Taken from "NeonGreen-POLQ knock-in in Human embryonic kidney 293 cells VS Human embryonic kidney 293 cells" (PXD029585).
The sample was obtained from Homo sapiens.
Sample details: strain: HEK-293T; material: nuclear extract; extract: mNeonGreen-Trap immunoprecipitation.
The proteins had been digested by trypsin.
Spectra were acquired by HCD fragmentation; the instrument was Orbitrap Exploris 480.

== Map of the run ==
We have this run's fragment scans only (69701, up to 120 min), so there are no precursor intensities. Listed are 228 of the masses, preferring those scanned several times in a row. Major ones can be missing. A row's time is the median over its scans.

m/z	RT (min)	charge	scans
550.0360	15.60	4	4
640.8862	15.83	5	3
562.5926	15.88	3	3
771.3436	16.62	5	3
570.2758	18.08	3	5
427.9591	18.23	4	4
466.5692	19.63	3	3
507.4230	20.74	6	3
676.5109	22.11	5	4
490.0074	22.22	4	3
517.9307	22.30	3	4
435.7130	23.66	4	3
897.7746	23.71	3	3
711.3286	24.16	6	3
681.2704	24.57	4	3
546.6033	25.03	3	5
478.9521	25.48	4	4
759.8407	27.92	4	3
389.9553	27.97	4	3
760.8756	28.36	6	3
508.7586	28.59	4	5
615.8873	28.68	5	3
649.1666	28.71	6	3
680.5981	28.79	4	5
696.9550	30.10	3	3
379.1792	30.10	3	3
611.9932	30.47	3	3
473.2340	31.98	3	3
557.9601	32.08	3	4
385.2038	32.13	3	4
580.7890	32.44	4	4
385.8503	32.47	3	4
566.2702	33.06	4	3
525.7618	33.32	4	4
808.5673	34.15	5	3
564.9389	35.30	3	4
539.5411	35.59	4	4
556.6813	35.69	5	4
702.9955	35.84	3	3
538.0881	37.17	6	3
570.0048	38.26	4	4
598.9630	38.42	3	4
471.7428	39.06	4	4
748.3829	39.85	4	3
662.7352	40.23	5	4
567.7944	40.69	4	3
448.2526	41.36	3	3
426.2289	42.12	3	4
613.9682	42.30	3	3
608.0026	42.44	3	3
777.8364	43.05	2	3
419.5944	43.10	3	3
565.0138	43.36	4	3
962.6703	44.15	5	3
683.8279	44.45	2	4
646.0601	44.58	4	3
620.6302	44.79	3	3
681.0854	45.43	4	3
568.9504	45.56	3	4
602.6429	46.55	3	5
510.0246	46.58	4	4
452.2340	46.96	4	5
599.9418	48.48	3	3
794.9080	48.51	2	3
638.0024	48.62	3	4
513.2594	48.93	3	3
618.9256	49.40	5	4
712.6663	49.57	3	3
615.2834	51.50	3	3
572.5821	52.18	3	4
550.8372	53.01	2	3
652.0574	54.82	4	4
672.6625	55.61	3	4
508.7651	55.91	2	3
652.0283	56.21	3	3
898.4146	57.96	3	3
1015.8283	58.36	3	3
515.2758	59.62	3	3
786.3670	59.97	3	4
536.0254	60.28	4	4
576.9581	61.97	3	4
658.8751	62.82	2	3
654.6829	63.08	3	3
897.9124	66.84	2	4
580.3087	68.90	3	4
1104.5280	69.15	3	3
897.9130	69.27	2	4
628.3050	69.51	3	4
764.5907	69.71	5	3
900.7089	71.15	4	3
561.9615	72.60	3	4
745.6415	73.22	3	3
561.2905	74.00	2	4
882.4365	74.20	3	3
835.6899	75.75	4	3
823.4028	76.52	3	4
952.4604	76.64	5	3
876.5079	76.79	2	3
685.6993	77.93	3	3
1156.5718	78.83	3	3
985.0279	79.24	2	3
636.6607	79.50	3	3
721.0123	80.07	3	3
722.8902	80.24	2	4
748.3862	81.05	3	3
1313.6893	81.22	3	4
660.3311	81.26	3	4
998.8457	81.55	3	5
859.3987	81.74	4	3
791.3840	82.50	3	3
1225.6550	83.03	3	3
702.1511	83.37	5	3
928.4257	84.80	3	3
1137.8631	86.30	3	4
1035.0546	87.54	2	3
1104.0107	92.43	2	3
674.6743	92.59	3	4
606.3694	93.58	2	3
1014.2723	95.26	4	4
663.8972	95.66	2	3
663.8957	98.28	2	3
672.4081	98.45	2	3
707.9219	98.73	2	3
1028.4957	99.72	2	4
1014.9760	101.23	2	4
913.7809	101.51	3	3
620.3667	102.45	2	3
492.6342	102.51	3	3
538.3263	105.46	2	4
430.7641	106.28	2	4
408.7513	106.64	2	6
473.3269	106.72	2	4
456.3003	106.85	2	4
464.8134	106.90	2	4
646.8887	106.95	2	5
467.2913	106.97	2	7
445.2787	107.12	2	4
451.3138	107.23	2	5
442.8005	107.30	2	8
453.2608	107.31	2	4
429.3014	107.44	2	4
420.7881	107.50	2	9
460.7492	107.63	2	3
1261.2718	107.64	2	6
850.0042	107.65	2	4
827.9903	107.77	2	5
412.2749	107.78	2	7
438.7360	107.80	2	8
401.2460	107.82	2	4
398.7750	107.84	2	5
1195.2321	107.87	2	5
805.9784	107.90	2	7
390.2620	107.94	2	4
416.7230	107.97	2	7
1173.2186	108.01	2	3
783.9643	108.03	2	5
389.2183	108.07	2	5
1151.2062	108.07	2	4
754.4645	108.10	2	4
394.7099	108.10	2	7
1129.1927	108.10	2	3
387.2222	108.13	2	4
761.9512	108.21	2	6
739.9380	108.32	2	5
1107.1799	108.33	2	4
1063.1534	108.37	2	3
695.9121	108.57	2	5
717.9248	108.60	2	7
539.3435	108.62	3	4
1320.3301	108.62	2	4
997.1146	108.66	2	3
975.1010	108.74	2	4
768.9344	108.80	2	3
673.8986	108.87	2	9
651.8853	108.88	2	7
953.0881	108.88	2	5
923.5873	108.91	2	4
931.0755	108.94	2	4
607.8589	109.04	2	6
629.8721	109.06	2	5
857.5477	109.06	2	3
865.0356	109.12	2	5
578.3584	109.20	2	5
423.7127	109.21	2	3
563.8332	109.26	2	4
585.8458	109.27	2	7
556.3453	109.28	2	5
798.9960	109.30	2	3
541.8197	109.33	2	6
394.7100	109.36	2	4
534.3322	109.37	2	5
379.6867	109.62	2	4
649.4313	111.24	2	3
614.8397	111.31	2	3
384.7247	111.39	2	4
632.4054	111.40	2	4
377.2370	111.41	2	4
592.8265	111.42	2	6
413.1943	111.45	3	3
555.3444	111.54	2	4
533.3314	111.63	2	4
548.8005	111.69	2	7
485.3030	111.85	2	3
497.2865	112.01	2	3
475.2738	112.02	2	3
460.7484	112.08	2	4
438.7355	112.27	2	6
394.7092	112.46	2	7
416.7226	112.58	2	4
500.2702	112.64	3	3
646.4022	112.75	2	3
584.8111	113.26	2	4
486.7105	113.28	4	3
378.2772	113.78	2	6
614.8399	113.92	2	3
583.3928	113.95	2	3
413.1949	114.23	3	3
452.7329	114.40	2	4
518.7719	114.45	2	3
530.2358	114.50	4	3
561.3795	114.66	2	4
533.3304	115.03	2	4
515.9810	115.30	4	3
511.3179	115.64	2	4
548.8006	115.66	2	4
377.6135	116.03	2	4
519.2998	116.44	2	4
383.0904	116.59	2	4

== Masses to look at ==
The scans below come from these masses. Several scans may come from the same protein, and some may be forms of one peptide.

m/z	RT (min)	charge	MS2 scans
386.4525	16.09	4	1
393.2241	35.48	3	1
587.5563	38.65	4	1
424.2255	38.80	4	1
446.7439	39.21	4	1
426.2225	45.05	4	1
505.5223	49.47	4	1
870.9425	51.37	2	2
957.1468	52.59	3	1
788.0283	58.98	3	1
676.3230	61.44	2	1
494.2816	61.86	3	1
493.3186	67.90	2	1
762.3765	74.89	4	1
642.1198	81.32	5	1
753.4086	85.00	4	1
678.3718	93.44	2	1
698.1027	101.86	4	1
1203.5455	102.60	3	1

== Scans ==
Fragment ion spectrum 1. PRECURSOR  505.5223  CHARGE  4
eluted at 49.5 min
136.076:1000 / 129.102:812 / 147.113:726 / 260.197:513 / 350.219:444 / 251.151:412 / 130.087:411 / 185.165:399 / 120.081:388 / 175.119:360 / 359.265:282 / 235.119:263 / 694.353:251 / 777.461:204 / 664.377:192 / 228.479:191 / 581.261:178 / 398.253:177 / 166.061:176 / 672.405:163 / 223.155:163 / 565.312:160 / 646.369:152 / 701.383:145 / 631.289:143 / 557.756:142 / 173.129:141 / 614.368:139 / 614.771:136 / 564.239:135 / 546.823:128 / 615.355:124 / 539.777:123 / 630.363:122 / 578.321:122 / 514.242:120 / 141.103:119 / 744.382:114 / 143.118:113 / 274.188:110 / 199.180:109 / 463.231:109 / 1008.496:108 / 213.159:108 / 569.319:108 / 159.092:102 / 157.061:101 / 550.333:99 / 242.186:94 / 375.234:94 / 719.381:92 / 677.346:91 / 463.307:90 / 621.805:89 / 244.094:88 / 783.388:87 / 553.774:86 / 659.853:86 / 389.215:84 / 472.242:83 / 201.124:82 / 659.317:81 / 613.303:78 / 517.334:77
Peaks accounted for:
y1 +K 147.113
y2 +L 260.197
y3 +V 359.265
y5 +SA 517.334
y7 +S[Dehydrated]D 701.383
y10 +SGY 1008.496
y12^2 +PH 621.805
b2 +VI 213.159
b3 +H 350.219
b4 +L 463.307
b5 +S 550.333
b6 +N 664.377
b7 +L 777.461
b11^2 578.321
b12^2 +Y 659.853
b13^2 +S[Dehydrated] 694.353
y1-H2O 129.102
y1-NH3 130.087
y2-H2O 242.186
y12-NH3^2 613.303
b6-H2O 646.369
b11-H2O^2 569.319
a2 185.165
int LS-CO 173.129
int LS 201.124
int IH-CO 223.155
int PH 235.119
int IH 251.151
imm(Y) 136.076
Hits:
* VIHLSNLPHSGYS[Dehydrated]DSAVLK - 55%
* VIHLSNLPHSGYSD[Dehydrated]SAVLK - 25%
* VIHLSNLPHS[Dehydrated]GYSDSAVLK - 5%
The site of the modification is ambiguous.
Protein: Matrin-3 (MATR3, P43243)

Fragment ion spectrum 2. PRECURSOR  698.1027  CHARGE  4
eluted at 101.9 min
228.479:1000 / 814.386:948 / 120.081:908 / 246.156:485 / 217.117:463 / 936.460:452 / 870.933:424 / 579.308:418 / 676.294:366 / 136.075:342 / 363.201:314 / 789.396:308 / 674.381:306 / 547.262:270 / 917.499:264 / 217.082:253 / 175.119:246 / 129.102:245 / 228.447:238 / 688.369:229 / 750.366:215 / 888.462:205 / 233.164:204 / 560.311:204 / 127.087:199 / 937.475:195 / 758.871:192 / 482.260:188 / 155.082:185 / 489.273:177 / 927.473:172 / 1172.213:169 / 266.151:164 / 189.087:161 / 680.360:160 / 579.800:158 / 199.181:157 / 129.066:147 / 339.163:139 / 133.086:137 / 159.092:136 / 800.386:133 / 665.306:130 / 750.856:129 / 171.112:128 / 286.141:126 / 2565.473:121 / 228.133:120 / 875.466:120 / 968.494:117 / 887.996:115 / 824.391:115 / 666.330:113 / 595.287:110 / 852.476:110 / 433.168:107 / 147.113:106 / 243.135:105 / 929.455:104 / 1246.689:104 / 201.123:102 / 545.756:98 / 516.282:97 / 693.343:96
Peaks accounted for:
y1 +R 175.119
y2 +A 246.156
y4 +WD 547.262
y5 +E 676.294
y6 +L 789.396
y7 +F 936.460
b7 929.455
b11^2 665.306
b13^2 +LG 750.366
b14^2 +Q 814.386
b15^2 +L 870.933
b16^2 +L 927.473
int GDL 286.141
imm(F) 120.081
imm(Y) 136.075
imm(W) 159.092
Hits:
* YDIMHLRPMGDLGQLLFLEWDAR - 99%
Protein: NADH dehydrogenase [ubiquinone] 1 alpha subcomplex subunit 9, mitochondrial (NDUFA9, Q16795)

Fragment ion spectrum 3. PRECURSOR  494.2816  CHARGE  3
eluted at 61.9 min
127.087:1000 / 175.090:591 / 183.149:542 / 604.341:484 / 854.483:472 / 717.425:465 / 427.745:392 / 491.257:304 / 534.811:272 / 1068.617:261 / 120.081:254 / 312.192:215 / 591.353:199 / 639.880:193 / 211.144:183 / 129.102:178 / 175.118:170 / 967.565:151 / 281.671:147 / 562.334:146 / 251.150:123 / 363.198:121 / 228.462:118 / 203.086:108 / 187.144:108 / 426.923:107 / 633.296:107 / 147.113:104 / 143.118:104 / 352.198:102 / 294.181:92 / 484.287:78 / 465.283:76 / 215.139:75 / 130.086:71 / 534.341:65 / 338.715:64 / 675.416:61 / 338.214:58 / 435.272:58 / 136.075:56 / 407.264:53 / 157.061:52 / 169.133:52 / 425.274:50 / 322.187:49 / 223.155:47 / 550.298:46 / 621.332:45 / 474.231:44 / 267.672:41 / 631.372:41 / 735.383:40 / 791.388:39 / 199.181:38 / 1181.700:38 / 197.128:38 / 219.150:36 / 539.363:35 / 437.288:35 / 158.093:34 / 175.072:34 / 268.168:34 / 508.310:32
Peaks accounted for:
y1 +R 175.118
y3 +ST 363.198
y4 +Q 491.257
y5 +L 604.341
y6 +L 717.425
y7 +H 854.483
y7^2 427.745
y8 +L 967.565
y8^2 484.287
y9 +T 1068.617
y9^2 534.811
y10 +I 1181.700
y10^2 591.353
y11^2 +P 639.880
y11^3 426.923
b2 +AM 203.086
y1-NH3 158.093
y4-NH3 474.231
y11-NH3^2 631.372
a2 175.090
int PI-CO 183.149
int IT-CO 187.144
int IT-H2O 197.128
int PI 211.144
int IT 215.139
int LH-CO 223.155
int LH 251.150
int PIT-H2O 294.181
int PIT 312.192
int TLH 352.198
int PITL 425.274
int ITLH 465.283
int PITLH 562.334
int PITLHL 675.416
Hits:
* AMPITLHLLQSTR - 99%
Protein: Transcription elongation factor A protein 2 (TCEA2, Q15560)

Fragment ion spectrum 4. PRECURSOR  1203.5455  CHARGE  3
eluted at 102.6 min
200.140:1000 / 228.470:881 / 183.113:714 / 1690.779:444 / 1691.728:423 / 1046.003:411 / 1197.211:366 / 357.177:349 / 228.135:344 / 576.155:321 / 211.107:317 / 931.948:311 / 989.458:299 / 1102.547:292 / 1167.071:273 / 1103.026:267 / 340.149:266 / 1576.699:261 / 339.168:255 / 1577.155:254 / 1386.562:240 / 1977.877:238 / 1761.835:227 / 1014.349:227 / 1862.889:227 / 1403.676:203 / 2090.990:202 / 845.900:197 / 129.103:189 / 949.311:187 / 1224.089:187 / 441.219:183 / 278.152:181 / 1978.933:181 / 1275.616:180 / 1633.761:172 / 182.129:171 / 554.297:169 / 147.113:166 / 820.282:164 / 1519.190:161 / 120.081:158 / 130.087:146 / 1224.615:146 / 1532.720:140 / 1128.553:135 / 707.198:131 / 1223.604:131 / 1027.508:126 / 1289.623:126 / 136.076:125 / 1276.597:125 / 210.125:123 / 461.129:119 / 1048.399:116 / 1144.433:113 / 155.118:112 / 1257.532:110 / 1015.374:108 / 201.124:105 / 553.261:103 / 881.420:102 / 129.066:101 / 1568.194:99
Peaks accounted for:
y1 +K 147.113
y2 +M 278.152
y3 +Y 441.219
y4 +L 554.297
y8 1027.508
y9 +T 1128.553
y10 +F 1275.616
y11 +Q 1403.676
y12 +E 1532.720
y13 +T 1633.761
y14 +G 1690.779
y14^2 845.900
y15 +A 1761.835
y15^2 881.420
y16 +T 1862.889
y16^2 931.948
y17 +D 1977.877
y17^2 989.458
y18 +L 2090.990
y18^2 1046.003
y19^2 +I 1102.547
y20^2 +E 1167.071
y21^2 +L 1223.604
b2 +[Gln->pyro-Glu]-QV 211.107
b3 +E 340.149
y1-H2O 129.103
y1-NH3 130.087
y26-H2O^2 1519.190
y27-H2O^2 1576.699
a2 183.113
int AG 129.066
imm(F) 120.081
imm(Y) 136.076
Hits:
* [Gln->pyro-Glu]-QVEVDCQQCM[Oxidation]LEILDTAGTEQFTAMRDLYMK - 99%
Protein: Ras-related protein Rap-1A (RAP1A, P62834)

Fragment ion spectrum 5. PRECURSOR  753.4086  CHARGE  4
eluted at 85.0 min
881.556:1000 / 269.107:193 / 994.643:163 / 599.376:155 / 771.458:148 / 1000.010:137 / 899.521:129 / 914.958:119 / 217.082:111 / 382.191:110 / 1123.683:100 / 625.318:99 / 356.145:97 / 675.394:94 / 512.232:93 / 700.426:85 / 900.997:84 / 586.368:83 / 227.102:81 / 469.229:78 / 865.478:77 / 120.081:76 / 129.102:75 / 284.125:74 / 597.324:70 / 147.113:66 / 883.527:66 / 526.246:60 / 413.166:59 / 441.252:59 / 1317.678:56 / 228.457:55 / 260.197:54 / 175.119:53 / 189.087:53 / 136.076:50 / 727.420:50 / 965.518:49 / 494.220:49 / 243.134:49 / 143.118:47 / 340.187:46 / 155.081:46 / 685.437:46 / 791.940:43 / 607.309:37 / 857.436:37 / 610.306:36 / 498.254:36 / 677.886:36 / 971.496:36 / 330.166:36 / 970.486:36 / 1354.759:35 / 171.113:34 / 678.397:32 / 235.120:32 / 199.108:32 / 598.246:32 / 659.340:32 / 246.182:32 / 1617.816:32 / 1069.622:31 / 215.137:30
Peaks accounted for:
y1 +K 147.113
y2 +L 260.197
y5 +PLE 599.376
y6 +T 700.426
y7 +A 771.458
y8 +Q 899.521
y10 +GI 1069.622
b2 +MH 269.107
b3 +I 382.191
b8 970.486
b11 +PHL 1317.678
b11^2 659.340
b15^2 857.436
b16^2 +D 914.958
b16^3 610.306
b17^2 +L 971.496
b18^2 +G 1000.010
y1-H2O 129.102
y8-H2O^2 441.252
int ITD 330.166
int PLE 340.187
Hits:
* MHITDMKLPHLPGLEDLGIQATPLELK - 99%
Protein: NADH dehydrogenase [ubiquinone] 1 alpha subcomplex subunit 9, mitochondrial (NDUFA9, Q16795)
Further peaks fit a co-eluting peptide: VGPEELPVVGQLLR (2+), giving y1 175.119, b5 512.232, y5 586.368, b6 625.318, y6 685.437, y8 881.556, y9 994.643, y10 1123.683

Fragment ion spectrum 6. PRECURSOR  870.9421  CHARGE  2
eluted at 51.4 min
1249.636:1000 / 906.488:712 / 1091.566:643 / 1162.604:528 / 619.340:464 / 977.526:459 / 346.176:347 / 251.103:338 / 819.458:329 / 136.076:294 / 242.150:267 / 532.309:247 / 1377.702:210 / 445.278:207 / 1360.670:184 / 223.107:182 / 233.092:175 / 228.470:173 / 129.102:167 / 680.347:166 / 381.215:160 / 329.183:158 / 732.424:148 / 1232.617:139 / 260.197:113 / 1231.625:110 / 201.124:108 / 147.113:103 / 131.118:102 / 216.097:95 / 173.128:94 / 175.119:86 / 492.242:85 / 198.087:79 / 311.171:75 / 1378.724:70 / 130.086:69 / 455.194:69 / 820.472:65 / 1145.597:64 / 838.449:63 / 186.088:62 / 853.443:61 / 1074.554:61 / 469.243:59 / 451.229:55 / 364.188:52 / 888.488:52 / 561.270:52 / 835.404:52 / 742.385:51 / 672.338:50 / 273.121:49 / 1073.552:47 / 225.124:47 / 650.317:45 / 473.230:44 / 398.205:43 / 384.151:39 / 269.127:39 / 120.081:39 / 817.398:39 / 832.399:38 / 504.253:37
Peaks accounted for:
y1 +K 147.113
y2 +L 260.197
y4 +GQ 445.278
y5 +S 532.309
y6 +S 619.340
y7 +L 732.424
y8 +S 819.458
y9 +S 906.488
y10 +A 977.526
y11 +N 1091.566
y12 +A 1162.604
y13 +S 1249.636
y14 +Q 1377.702
b2 +YS 251.103
b3 +L 364.188
b4 +Q 492.242
b6 +SA 650.317
b8 +NA 835.404
y1-H2O 129.102
y1-NH3 130.086
y9-H2O 888.488
y11-H2O 1073.552
y11-NH3 1074.554
y13-H2O 1231.625
y13-NH3 1232.617
y14-NH3 1360.670
y14-H2O^2 680.347
b2-H2O 233.092
b3-H2O 346.176
b5-H2O 561.270
a2 223.107
int SL-CO 173.128
int AN 186.088
int QS-H2O 198.087
int SL 201.124
int QS 216.097
int LQ 242.150
int SAN 273.121
int SLQ-H2O 311.171
int SLQ 329.183
imm(Y) 136.076
Hits:
* YSLQSANASSLSSGQLK - 99%
Protein: Activity-dependent neuroprotector homeobox protein (ADNP, Q9H2P0)

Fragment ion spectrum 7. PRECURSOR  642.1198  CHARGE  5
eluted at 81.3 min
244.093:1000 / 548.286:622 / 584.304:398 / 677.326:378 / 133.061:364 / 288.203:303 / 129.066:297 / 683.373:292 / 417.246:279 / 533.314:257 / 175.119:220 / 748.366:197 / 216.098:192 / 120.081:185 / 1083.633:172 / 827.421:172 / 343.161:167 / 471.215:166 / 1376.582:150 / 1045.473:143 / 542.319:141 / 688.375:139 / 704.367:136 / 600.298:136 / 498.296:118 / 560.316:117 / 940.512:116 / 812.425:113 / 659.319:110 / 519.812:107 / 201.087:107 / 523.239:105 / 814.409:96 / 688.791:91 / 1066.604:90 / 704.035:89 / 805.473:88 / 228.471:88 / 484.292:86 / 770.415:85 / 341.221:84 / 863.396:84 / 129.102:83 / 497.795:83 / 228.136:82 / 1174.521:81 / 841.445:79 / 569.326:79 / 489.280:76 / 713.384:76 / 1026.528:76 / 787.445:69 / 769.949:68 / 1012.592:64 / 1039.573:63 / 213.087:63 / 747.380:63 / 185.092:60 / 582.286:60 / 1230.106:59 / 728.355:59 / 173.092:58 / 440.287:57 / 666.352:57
Peaks accounted for:
y1 +R 175.119
y2 +L 288.203
y3 +E 417.246
y4 +M 548.286
y5 +E 677.326
y6 +A 748.366
y7 +D 863.396
b8 1012.592
b9 +A 1083.633
b9^2 542.319
b20^2 1230.106
y5-H2O 659.319
b3-NH3^2 185.092
b8-H2O^2 497.795
b9-NH3 1066.604
b9-H2O^2 533.314
b12-NH3^2 713.384
imm(F) 120.081
Hits:
* QEKRPLFLAPDFDRWLDESDAEMELR - 90%
Protein: Very-long-chain (3R)-3-hydroxyacyl-CoA dehydratase 3 (HACD3, Q9P035)

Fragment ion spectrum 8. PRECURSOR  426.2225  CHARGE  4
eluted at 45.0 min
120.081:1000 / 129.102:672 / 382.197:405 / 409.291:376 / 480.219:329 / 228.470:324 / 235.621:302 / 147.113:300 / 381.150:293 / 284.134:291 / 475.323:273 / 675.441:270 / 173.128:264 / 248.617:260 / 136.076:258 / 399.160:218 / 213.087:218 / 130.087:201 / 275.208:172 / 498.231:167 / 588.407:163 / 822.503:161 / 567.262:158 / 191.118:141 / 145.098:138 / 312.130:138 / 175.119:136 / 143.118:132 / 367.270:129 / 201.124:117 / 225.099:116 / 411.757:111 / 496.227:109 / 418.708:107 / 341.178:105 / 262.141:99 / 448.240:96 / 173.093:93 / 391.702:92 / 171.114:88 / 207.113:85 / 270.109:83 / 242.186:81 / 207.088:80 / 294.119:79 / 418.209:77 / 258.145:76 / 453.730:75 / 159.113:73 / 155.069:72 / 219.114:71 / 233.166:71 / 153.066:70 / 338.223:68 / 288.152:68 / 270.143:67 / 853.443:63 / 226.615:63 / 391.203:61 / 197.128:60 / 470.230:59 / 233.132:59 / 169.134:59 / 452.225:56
Peaks accounted for: nothing assigned
Hits: unidentified

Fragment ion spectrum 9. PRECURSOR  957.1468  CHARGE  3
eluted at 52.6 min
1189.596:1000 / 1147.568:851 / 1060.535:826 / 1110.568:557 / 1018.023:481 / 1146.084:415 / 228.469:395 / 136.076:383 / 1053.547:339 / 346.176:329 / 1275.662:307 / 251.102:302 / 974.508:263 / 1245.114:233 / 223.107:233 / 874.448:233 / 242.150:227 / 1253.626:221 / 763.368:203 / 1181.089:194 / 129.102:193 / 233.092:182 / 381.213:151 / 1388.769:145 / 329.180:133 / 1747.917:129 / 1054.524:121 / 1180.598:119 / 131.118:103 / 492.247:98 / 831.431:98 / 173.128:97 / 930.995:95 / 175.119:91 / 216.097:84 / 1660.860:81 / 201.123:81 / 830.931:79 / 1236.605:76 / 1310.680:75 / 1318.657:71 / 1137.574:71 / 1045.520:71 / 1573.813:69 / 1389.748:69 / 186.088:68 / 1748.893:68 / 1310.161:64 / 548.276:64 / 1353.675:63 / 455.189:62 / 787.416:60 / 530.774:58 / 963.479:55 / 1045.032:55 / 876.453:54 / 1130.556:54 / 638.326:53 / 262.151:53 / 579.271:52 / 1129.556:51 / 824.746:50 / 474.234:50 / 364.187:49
Compared with scan 6, the neutral mass is about 1128.55 Da heavier. Recurring here: that scan's b2, b3 and b4. Shifted by that mass: scan 6's y1 to 1275.662 (y12 here), y4 to 1573.813 (y15 here), y5 to 1660.860 (y16 here), y6 to 1747.917 (y17 here).
Peaks accounted for:
y1 +R 175.119
y2 +S 262.151
y5 +SQA 548.276
y7 +SQ 763.368
y8 +L 876.453
y9 +S 963.479
y10 +P 1060.535
y10^2 530.774
y11 +S 1147.568
y12 +K 1275.662
y12^2 638.326
y15 +GQL 1573.813
y15^2 787.416
y16 +S 1660.860
y16^2 830.931
y17 +S 1747.917
y17^2 874.448
y18^2 +L 930.995
y19^2 +S 974.508
y20^2 +S 1018.023
y21^2 +A 1053.547
y22^2 +N 1110.568
y23^2 +A 1146.084
y24^2 +S 1189.596
y25^2 +Q 1253.626
y26^2 +L 1310.161
y27^2 +S 1353.675
b2 +YS 251.102
b3 +L 364.187
b4 +Q 492.247
b5 +S 579.271
y11-H2O 1129.556
y11-NH3 1130.556
y23-NH3^2 1137.574
y24-H2O^2 1180.598
y24-NH3^2 1181.089
y25-NH3^2 1245.114
b2-H2O 233.092
b3-H2O 346.176
b4-H2O 474.234
b21-H2O^2 1045.032
b21-NH3^2 1045.520
a2 223.107
int SL-CO 173.128
int AN 186.088
int SL 201.123
int QS 216.097
int LQ 242.150
int SLQ 329.180
imm(Y) 136.076
y16^2 iso1 831.431
Hits:
* YSLQSANASSLSSGQLKSPSLSQSQASR - 99%
Protein: Activity-dependent neuroprotector homeobox protein (ADNP, Q9H2P0)

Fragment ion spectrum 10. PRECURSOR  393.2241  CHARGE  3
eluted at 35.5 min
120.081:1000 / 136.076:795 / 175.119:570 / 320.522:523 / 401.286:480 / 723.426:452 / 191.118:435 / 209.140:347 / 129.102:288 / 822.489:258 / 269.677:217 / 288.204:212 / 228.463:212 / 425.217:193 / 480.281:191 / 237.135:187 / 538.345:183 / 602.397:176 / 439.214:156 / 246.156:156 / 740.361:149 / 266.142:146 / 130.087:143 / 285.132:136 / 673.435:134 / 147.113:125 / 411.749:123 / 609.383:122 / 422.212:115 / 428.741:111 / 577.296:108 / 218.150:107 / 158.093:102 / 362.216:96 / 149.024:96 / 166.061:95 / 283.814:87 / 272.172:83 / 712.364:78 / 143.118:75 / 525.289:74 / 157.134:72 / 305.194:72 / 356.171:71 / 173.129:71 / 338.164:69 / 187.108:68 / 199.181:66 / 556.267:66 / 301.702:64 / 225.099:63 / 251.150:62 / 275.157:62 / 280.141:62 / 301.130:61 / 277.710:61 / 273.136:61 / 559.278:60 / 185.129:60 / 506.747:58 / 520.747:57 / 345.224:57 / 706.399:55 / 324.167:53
Peaks accounted for:
y1 +R 175.119
y2 +I 288.204
y3 +L 401.286
y4 +H 538.345
y4^2 269.677
y5 +A 609.383
y5^2 305.194
y6 +N 723.426
y6^2 362.216
y7 +V 822.489
y7^2 411.749
y8^2 +H 480.281
y8^3 320.522
b3 +AFH 356.171
y1-NH3 158.093
y6-NH3 706.399
b3-H2O 338.164
a2 191.118
int HV-CO 209.140
int HV 237.135
int HL 251.150
int FH 285.132
int HVNA 422.212
imm(F) 120.081
Hits:
* AFHVNAHLIR - 99%
Protein: Zinc finger protein 23 (ZNF23, P17027)

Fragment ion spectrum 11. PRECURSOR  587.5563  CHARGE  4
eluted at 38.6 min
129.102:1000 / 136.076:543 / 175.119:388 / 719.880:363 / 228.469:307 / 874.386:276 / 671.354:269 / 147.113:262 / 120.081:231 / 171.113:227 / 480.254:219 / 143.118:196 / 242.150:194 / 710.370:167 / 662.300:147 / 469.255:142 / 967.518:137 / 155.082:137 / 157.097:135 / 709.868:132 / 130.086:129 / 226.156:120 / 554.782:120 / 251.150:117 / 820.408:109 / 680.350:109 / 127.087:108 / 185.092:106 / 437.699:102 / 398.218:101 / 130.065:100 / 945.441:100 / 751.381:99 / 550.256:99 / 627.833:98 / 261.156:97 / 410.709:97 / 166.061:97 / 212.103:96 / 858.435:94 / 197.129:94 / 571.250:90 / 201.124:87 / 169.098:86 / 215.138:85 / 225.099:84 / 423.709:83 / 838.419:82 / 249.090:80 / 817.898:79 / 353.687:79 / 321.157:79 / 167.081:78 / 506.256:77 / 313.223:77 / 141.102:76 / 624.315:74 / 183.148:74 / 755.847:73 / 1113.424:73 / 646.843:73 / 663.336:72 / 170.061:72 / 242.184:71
Peaks accounted for:
y1 +K 147.113
y8 967.518
y11^2 +SSL 627.833
y12^2 +S 671.354
y13^2 +P 719.880
y13^3 480.254
b2 +IF 261.156
b3 +H 398.218
b4 +A 469.255
b6 +PN 680.350
b7 +A 751.381
b8 +S 838.419
y1-H2O 129.102
y1-NH3 130.086
b8-H2O 820.408
b8-H2O^2 410.709
imm(F) 120.081
Hits:
* IFHAPNASAPSSSLSTFKDKNK - 99%
Protein: Activity-dependent neuroprotector homeobox protein (ADNP, Q9H2P0)

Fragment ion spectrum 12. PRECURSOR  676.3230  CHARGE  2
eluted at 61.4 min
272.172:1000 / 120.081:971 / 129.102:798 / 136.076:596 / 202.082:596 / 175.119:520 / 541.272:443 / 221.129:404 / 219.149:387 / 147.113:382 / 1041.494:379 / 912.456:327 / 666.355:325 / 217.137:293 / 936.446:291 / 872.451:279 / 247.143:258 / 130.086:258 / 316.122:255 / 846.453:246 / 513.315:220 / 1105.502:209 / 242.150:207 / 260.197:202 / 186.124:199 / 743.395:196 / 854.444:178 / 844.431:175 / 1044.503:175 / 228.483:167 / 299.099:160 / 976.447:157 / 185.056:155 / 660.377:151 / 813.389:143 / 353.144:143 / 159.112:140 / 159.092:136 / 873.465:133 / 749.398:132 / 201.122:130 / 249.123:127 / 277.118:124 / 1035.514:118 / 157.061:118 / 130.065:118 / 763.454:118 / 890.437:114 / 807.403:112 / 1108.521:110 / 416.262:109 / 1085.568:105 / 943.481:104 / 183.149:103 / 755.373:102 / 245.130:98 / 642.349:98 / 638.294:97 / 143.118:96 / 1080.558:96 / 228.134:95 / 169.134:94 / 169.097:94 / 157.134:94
Peaks accounted for:
y1 +R 175.119
y3 +LQ 416.262
y5 +SY 666.355
y6 +M[Oxidation] 813.389
y7 +Y 976.447
y8 +E 1105.502
b2 +VF 247.143
y7-CH4SO 912.456
y8-CH4SO 1041.494
a2 219.149
imm(F) 120.081
imm(Y) 136.076
Hits:
* VFEYM[Oxidation]SYLQR - 90%
Protein: Zinc finger protein 581 (ZNF581, Q9P0T4)
Further peaks fit a co-eluting peptide: SNNVEM[Oxidation]DWVLK (2+), giving y1 147.113, b2 202.082, y2 260.197, b3 316.122, y6 807.403, y7 936.446, y8 1035.514

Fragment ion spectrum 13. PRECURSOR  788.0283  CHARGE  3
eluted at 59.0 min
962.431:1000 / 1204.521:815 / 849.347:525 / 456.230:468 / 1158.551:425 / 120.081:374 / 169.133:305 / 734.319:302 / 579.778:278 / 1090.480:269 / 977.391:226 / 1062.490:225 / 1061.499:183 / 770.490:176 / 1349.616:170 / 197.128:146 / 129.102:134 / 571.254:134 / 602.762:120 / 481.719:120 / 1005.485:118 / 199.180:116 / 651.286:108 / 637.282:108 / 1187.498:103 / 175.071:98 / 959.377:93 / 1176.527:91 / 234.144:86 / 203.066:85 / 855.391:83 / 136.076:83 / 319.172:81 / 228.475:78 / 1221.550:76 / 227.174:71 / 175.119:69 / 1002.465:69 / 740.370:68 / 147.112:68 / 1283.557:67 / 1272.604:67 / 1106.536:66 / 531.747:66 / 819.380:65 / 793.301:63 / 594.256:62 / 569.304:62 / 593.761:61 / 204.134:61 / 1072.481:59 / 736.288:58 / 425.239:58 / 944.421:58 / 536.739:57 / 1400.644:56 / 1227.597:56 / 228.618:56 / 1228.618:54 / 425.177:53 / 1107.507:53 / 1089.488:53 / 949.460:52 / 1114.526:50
Peaks accounted for:
y1 +R 175.119
y3 +GS 319.172
y4 +H 456.230
y4^2 228.618
y5 +D 571.254
y6 +Y 734.319
y7 +D 849.347
y7^2 425.177
y8 +L 962.431
y8^2 481.719
y9 +V 1061.499
y10 +P 1158.551
y10^2 579.778
y11 +N 1272.604
y17^2 949.460
b2 +DS 203.066
b6 736.288
b9 +GPS 977.391
b10 +L 1090.480
b11 +N 1204.521
b11^2 602.762
b12^2 +P 651.286
b13 +V 1400.644
y8-H2O 944.421
b9-H2O 959.377
b10-H2O^2 536.739
b11-NH3 1187.498
b11-H2O^2 593.761
b11-NH3^2 594.256
b12-H2O 1283.557
a2 175.071
a10 1062.490
a11 1176.527
int PV-CO 169.133
int PV 197.128
int PVLD 425.239
imm(F) 120.081
imm(Y) 136.076
Hits:
* DSFDDRGPSLNPVLDYDHGSR - 99%
Protein: Matrin-3 (MATR3, P43243)
Further peaks fit a co-eluting peptide: ILGADTSVDLEETGR (2+), giving b2 227.174, y7 819.380, y9 1005.485, y10 1106.536, y11 1221.550, y13 1349.616

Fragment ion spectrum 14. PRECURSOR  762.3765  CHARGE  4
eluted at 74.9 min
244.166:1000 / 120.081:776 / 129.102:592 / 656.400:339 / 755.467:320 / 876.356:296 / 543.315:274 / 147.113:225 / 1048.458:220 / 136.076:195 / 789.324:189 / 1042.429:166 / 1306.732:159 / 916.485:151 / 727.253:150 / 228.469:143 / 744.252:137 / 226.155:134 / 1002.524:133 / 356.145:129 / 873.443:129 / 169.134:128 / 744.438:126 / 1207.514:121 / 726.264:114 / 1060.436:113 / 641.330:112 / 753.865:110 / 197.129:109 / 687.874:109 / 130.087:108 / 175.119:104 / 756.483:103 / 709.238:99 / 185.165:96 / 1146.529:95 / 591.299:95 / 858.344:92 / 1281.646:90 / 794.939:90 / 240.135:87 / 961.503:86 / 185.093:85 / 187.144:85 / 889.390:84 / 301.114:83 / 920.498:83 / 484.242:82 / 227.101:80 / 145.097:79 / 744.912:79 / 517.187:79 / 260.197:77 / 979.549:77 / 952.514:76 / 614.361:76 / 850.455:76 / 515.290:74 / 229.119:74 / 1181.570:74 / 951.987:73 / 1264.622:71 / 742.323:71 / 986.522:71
Peaks accounted for:
y1 +K 147.113
y2 +P 244.166
y5 +ALD 543.315
y6 +L 656.400
y7 +V 755.467
y12 1306.732
y16^2 920.498
b7 789.324
b8 +S 876.356
b10 +PS 1060.436
b11 +F 1207.514
b13^2 +FE 742.323
b18^2 1048.458
b20^2 +PV 1146.529
y1-H2O 129.102
y1-NH3 130.087
y2-H2O 226.155
b8-H2O 858.344
b10-H2O 1042.429
int PV-CO 169.134
int SP 185.093
int PV 197.129
int PE 227.101
int LD 229.119
int PEE 356.145
int EEKP 484.242
imm(F) 120.081
Hits:
* KLDDDSDSPSFFEEKPEEPVVLALDPK - 90%
Protein: Activity-dependent neuroprotector homeobox protein (ADNP, Q9H2P0)

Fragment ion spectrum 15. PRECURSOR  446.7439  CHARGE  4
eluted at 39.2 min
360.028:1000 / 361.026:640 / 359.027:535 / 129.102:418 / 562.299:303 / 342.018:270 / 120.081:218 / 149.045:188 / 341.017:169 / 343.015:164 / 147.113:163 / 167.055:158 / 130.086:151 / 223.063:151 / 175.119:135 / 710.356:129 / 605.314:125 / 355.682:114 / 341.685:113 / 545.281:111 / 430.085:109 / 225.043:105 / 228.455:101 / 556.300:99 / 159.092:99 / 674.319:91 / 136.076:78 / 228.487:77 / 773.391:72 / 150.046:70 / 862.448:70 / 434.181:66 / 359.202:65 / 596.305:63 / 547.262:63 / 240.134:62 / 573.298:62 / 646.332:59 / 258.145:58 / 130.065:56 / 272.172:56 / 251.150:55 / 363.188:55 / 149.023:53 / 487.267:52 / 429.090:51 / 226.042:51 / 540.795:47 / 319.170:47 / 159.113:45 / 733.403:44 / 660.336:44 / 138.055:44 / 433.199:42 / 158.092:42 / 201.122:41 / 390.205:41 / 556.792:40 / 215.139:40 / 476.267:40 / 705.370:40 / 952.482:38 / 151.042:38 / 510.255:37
Peaks accounted for:
y1 +K 147.113
y3 +SE 363.188
y4 +L 476.267
y5 +E 605.314
y6 +K 733.403
y7 +E 862.448
y9^2 +HL 556.792
y14^3 562.299
y1-H2O 129.102
y1-NH3 130.086
y2-H2O 258.145
b11-NH3^2 646.332
a2 159.113
Hits:
* VSSRLEHLEKELSEK - 90%
Protein: Kinesin-like protein KIF7 (KIF7, Q2M1P5)

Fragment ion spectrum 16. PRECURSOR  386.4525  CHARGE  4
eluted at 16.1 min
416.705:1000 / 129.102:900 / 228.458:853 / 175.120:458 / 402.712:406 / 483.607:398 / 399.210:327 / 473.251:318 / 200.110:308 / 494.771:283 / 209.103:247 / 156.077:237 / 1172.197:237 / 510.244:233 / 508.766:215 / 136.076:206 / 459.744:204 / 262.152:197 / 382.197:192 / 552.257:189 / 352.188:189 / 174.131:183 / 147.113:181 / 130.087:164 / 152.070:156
Peaks accounted for:
y1 +R 175.120
y2 +S 262.152
y3 +H 399.210
y3^2 200.110
b6^2 352.188
b7^2 +E 416.705
b8^2 +L 473.251
b9^2 +A 508.766
b10^3 +Q 382.197
y4-NH3 510.244
Hits:
* RFRDAGELAQHSR - 99%
Protein: Zinc finger protein 581 (ZNF581, Q9P0T4)

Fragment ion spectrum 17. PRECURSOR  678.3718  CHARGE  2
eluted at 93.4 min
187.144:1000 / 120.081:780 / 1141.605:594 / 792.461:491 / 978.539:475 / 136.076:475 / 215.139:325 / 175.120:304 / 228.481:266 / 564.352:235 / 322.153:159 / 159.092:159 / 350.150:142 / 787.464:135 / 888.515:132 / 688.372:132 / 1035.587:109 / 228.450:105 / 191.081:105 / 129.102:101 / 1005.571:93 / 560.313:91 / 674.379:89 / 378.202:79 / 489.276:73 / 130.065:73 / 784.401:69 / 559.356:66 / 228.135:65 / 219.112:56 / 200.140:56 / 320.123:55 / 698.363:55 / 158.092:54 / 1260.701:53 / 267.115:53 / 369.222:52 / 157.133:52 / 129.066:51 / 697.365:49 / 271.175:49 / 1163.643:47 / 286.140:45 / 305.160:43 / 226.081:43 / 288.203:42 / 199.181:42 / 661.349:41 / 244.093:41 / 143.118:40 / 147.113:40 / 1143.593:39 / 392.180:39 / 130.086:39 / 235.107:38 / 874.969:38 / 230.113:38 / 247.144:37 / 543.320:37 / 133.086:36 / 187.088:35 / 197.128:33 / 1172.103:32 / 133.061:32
Peaks accounted for:
y1 +R 175.120
y2 +I 288.203
y4 +YI 564.352
y6 +ID 792.461
y7 +W 978.539
y8 +Y 1141.605
b2 +TI 215.139
b3 +Y 378.202
y1-NH3 158.092
y2-NH3 271.175
b2-H2O 197.128
a2 187.144
int YW-CO 322.153
int YW 350.150
int IDY 392.180
imm(Y) 136.076
imm(W) 159.092
Hits:
* TIYWIDYIIR - 99%
Protein: 2-hydroxyacylsphingosine 1-beta-galactosyltransferase (UGT8, Q16880)
Further peaks fit a co-eluting peptide: DGFFTLDSALLR (2+), giving b3 320.123, y5 559.356, y6 674.379, y7 787.464, y8 888.515, y9 1035.587

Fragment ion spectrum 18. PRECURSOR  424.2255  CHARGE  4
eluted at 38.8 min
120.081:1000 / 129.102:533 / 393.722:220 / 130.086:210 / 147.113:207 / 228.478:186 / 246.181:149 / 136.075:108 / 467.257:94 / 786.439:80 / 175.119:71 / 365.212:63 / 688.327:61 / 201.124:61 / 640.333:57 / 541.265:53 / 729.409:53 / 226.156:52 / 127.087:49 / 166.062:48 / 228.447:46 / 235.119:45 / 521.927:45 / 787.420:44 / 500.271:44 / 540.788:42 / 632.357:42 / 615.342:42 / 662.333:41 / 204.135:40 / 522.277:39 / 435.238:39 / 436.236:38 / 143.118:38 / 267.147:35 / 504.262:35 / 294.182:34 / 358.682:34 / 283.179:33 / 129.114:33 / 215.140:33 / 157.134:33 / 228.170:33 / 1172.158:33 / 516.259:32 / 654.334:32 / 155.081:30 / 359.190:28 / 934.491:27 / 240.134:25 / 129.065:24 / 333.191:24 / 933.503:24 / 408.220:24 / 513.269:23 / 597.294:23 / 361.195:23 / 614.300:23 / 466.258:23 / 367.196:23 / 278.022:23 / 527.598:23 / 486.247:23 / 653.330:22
Peaks accounted for:
y1 +K 147.113
y2 +V 246.181
y4 +EE 504.262
y5 +K 632.357
y6 +P 729.409
y6^2 365.212
y7 +G 786.439
y7^2 393.722
y8 +F 933.503
y8^2 467.257
y9^2 +F 540.788
y11^2 +EN 662.333
y13^3 +KE 527.598
b4 500.271
y1-H2O 129.102
y1-NH3 130.086
y2-H2O 228.170
y4-H2O 486.247
y5-NH3 615.342
y11-H2O^2 653.330
b5-NH3 597.294
int GP-CO 127.087
int GP 155.081
int PK 226.156
imm(F) 120.081
Hits:
* LKEENFFGPKEEVK - 99%
Protein: Insulin-like growth factor 2 mRNA-binding protein 1 (IGF2BP1, Q9NZI8)

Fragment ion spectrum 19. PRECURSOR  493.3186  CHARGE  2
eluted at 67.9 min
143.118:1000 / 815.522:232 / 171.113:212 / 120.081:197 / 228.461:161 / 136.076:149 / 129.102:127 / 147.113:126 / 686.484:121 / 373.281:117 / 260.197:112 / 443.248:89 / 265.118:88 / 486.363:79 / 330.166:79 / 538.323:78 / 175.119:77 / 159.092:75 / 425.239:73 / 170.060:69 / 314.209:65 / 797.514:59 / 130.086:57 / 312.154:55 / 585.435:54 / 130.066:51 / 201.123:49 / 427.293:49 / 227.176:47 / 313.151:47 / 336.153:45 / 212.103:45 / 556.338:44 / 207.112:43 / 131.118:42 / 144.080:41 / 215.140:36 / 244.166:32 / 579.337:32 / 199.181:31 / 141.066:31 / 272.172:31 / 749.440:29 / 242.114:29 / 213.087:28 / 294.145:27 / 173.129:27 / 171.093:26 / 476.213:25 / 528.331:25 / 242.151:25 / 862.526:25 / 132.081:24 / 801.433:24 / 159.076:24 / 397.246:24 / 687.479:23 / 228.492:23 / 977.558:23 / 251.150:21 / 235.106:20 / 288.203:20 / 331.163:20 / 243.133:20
Peaks accounted for:
y1 +K 147.113
y2 +I 260.197
y3 +L 373.281
y4 +L 486.363
y5 +V 585.435
y6 +T 686.484
y7 +E 815.522
b2 +GI 171.113
y1-H2O 129.102
y1-NH3 130.086
y7-H2O 797.514
a2 143.118
int TV-CO 173.129
int LL-CO 199.181
int TV 201.123
int IE-CO 215.140
int LL 227.176
int IE 243.133
int ETV-H2O 312.154
int TVL 314.209
int ETV 330.166
int TVLL 427.293
int IETV 443.248
Hits:
* GIETVLLIK - 99%
Protein: Structural maintenance of chromosomes protein 6 (SMC6, Q96SB8)

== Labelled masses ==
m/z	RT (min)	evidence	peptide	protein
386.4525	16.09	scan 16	RFRDAGELAQHSR	ZNF581
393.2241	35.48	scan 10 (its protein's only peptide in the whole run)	AFHVNAHLIR	ZNF23 (rests on one peptide)
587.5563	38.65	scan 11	IFHAPNASAPSSSLSTFKDKNK	ADNP
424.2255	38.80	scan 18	LKEENFFGPKEEVK	IGF2BP1
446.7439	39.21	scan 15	VSSRLEHLEKELSEK	KIF7
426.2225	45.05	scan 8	no label	-
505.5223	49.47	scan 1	VIHLSNLPHSGYS[Dehydrated]DSAVLK (site uncertain)	MATR3
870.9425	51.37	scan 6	YSLQSANASSLSSGQLK	ADNP
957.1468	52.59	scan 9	YSLQSANASSLSSGQLKSPSLSQSQASR	ADNP
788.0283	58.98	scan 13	DSFDDRGPSLNPVLDYDHGSR	MATR3
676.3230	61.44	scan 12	VFEYM[Oxidation]SYLQR	ZNF581
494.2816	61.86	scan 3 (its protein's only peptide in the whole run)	AMPITLHLLQSTR	TCEA2 (rests on one peptide)
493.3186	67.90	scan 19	GIETVLLIK	SMC6
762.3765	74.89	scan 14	KLDDDSDSPSFFEEKPEEPVVLALDPK	ADNP
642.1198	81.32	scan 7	QEKRPLFLAPDFDRWLDESDAEMELR	HACD3
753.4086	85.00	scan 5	MHITDMKLPHLPGLEDLGIQATPLELK	NDUFA9
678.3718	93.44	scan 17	TIYWIDYIIR	UGT8
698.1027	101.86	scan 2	YDIMHLRPMGDLGQLLFLEWDAR	NDUFA9
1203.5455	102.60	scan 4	[Gln->pyro-Glu]-QVEVDCQQCM[Oxidation]LEILDTAGTEQFTAMRDLYMK	RAP1A

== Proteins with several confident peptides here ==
- Scans 1 and 13: 2 peptides of Matrin-3 (MATR3, P43243). These scans cover residues 187-207 and 497-515 of its 847 residues.
- Scans 2 and 5: 2 peptides of NADH dehydrogenase [ubiquinone] 1 alpha subcomplex subunit 9, mitochondrial (NDUFA9, Q16795). These scans cover residues 89-111 and 322-348 of its 377 residues.
- Scans 6, 9, 11 and 14: 4 peptides of Activity-dependent neuroprotector homeobox protein (ADNP, Q9H2P0). These scans cover residues 127-148, 392-419 and 731-757 of its 1102 residues.
- Scans 12 and 16: 2 peptides of Zinc finger protein 581 (ZNF581, Q9P0T4). These scans cover residues 95-104 and 153-165 of its 197 residues.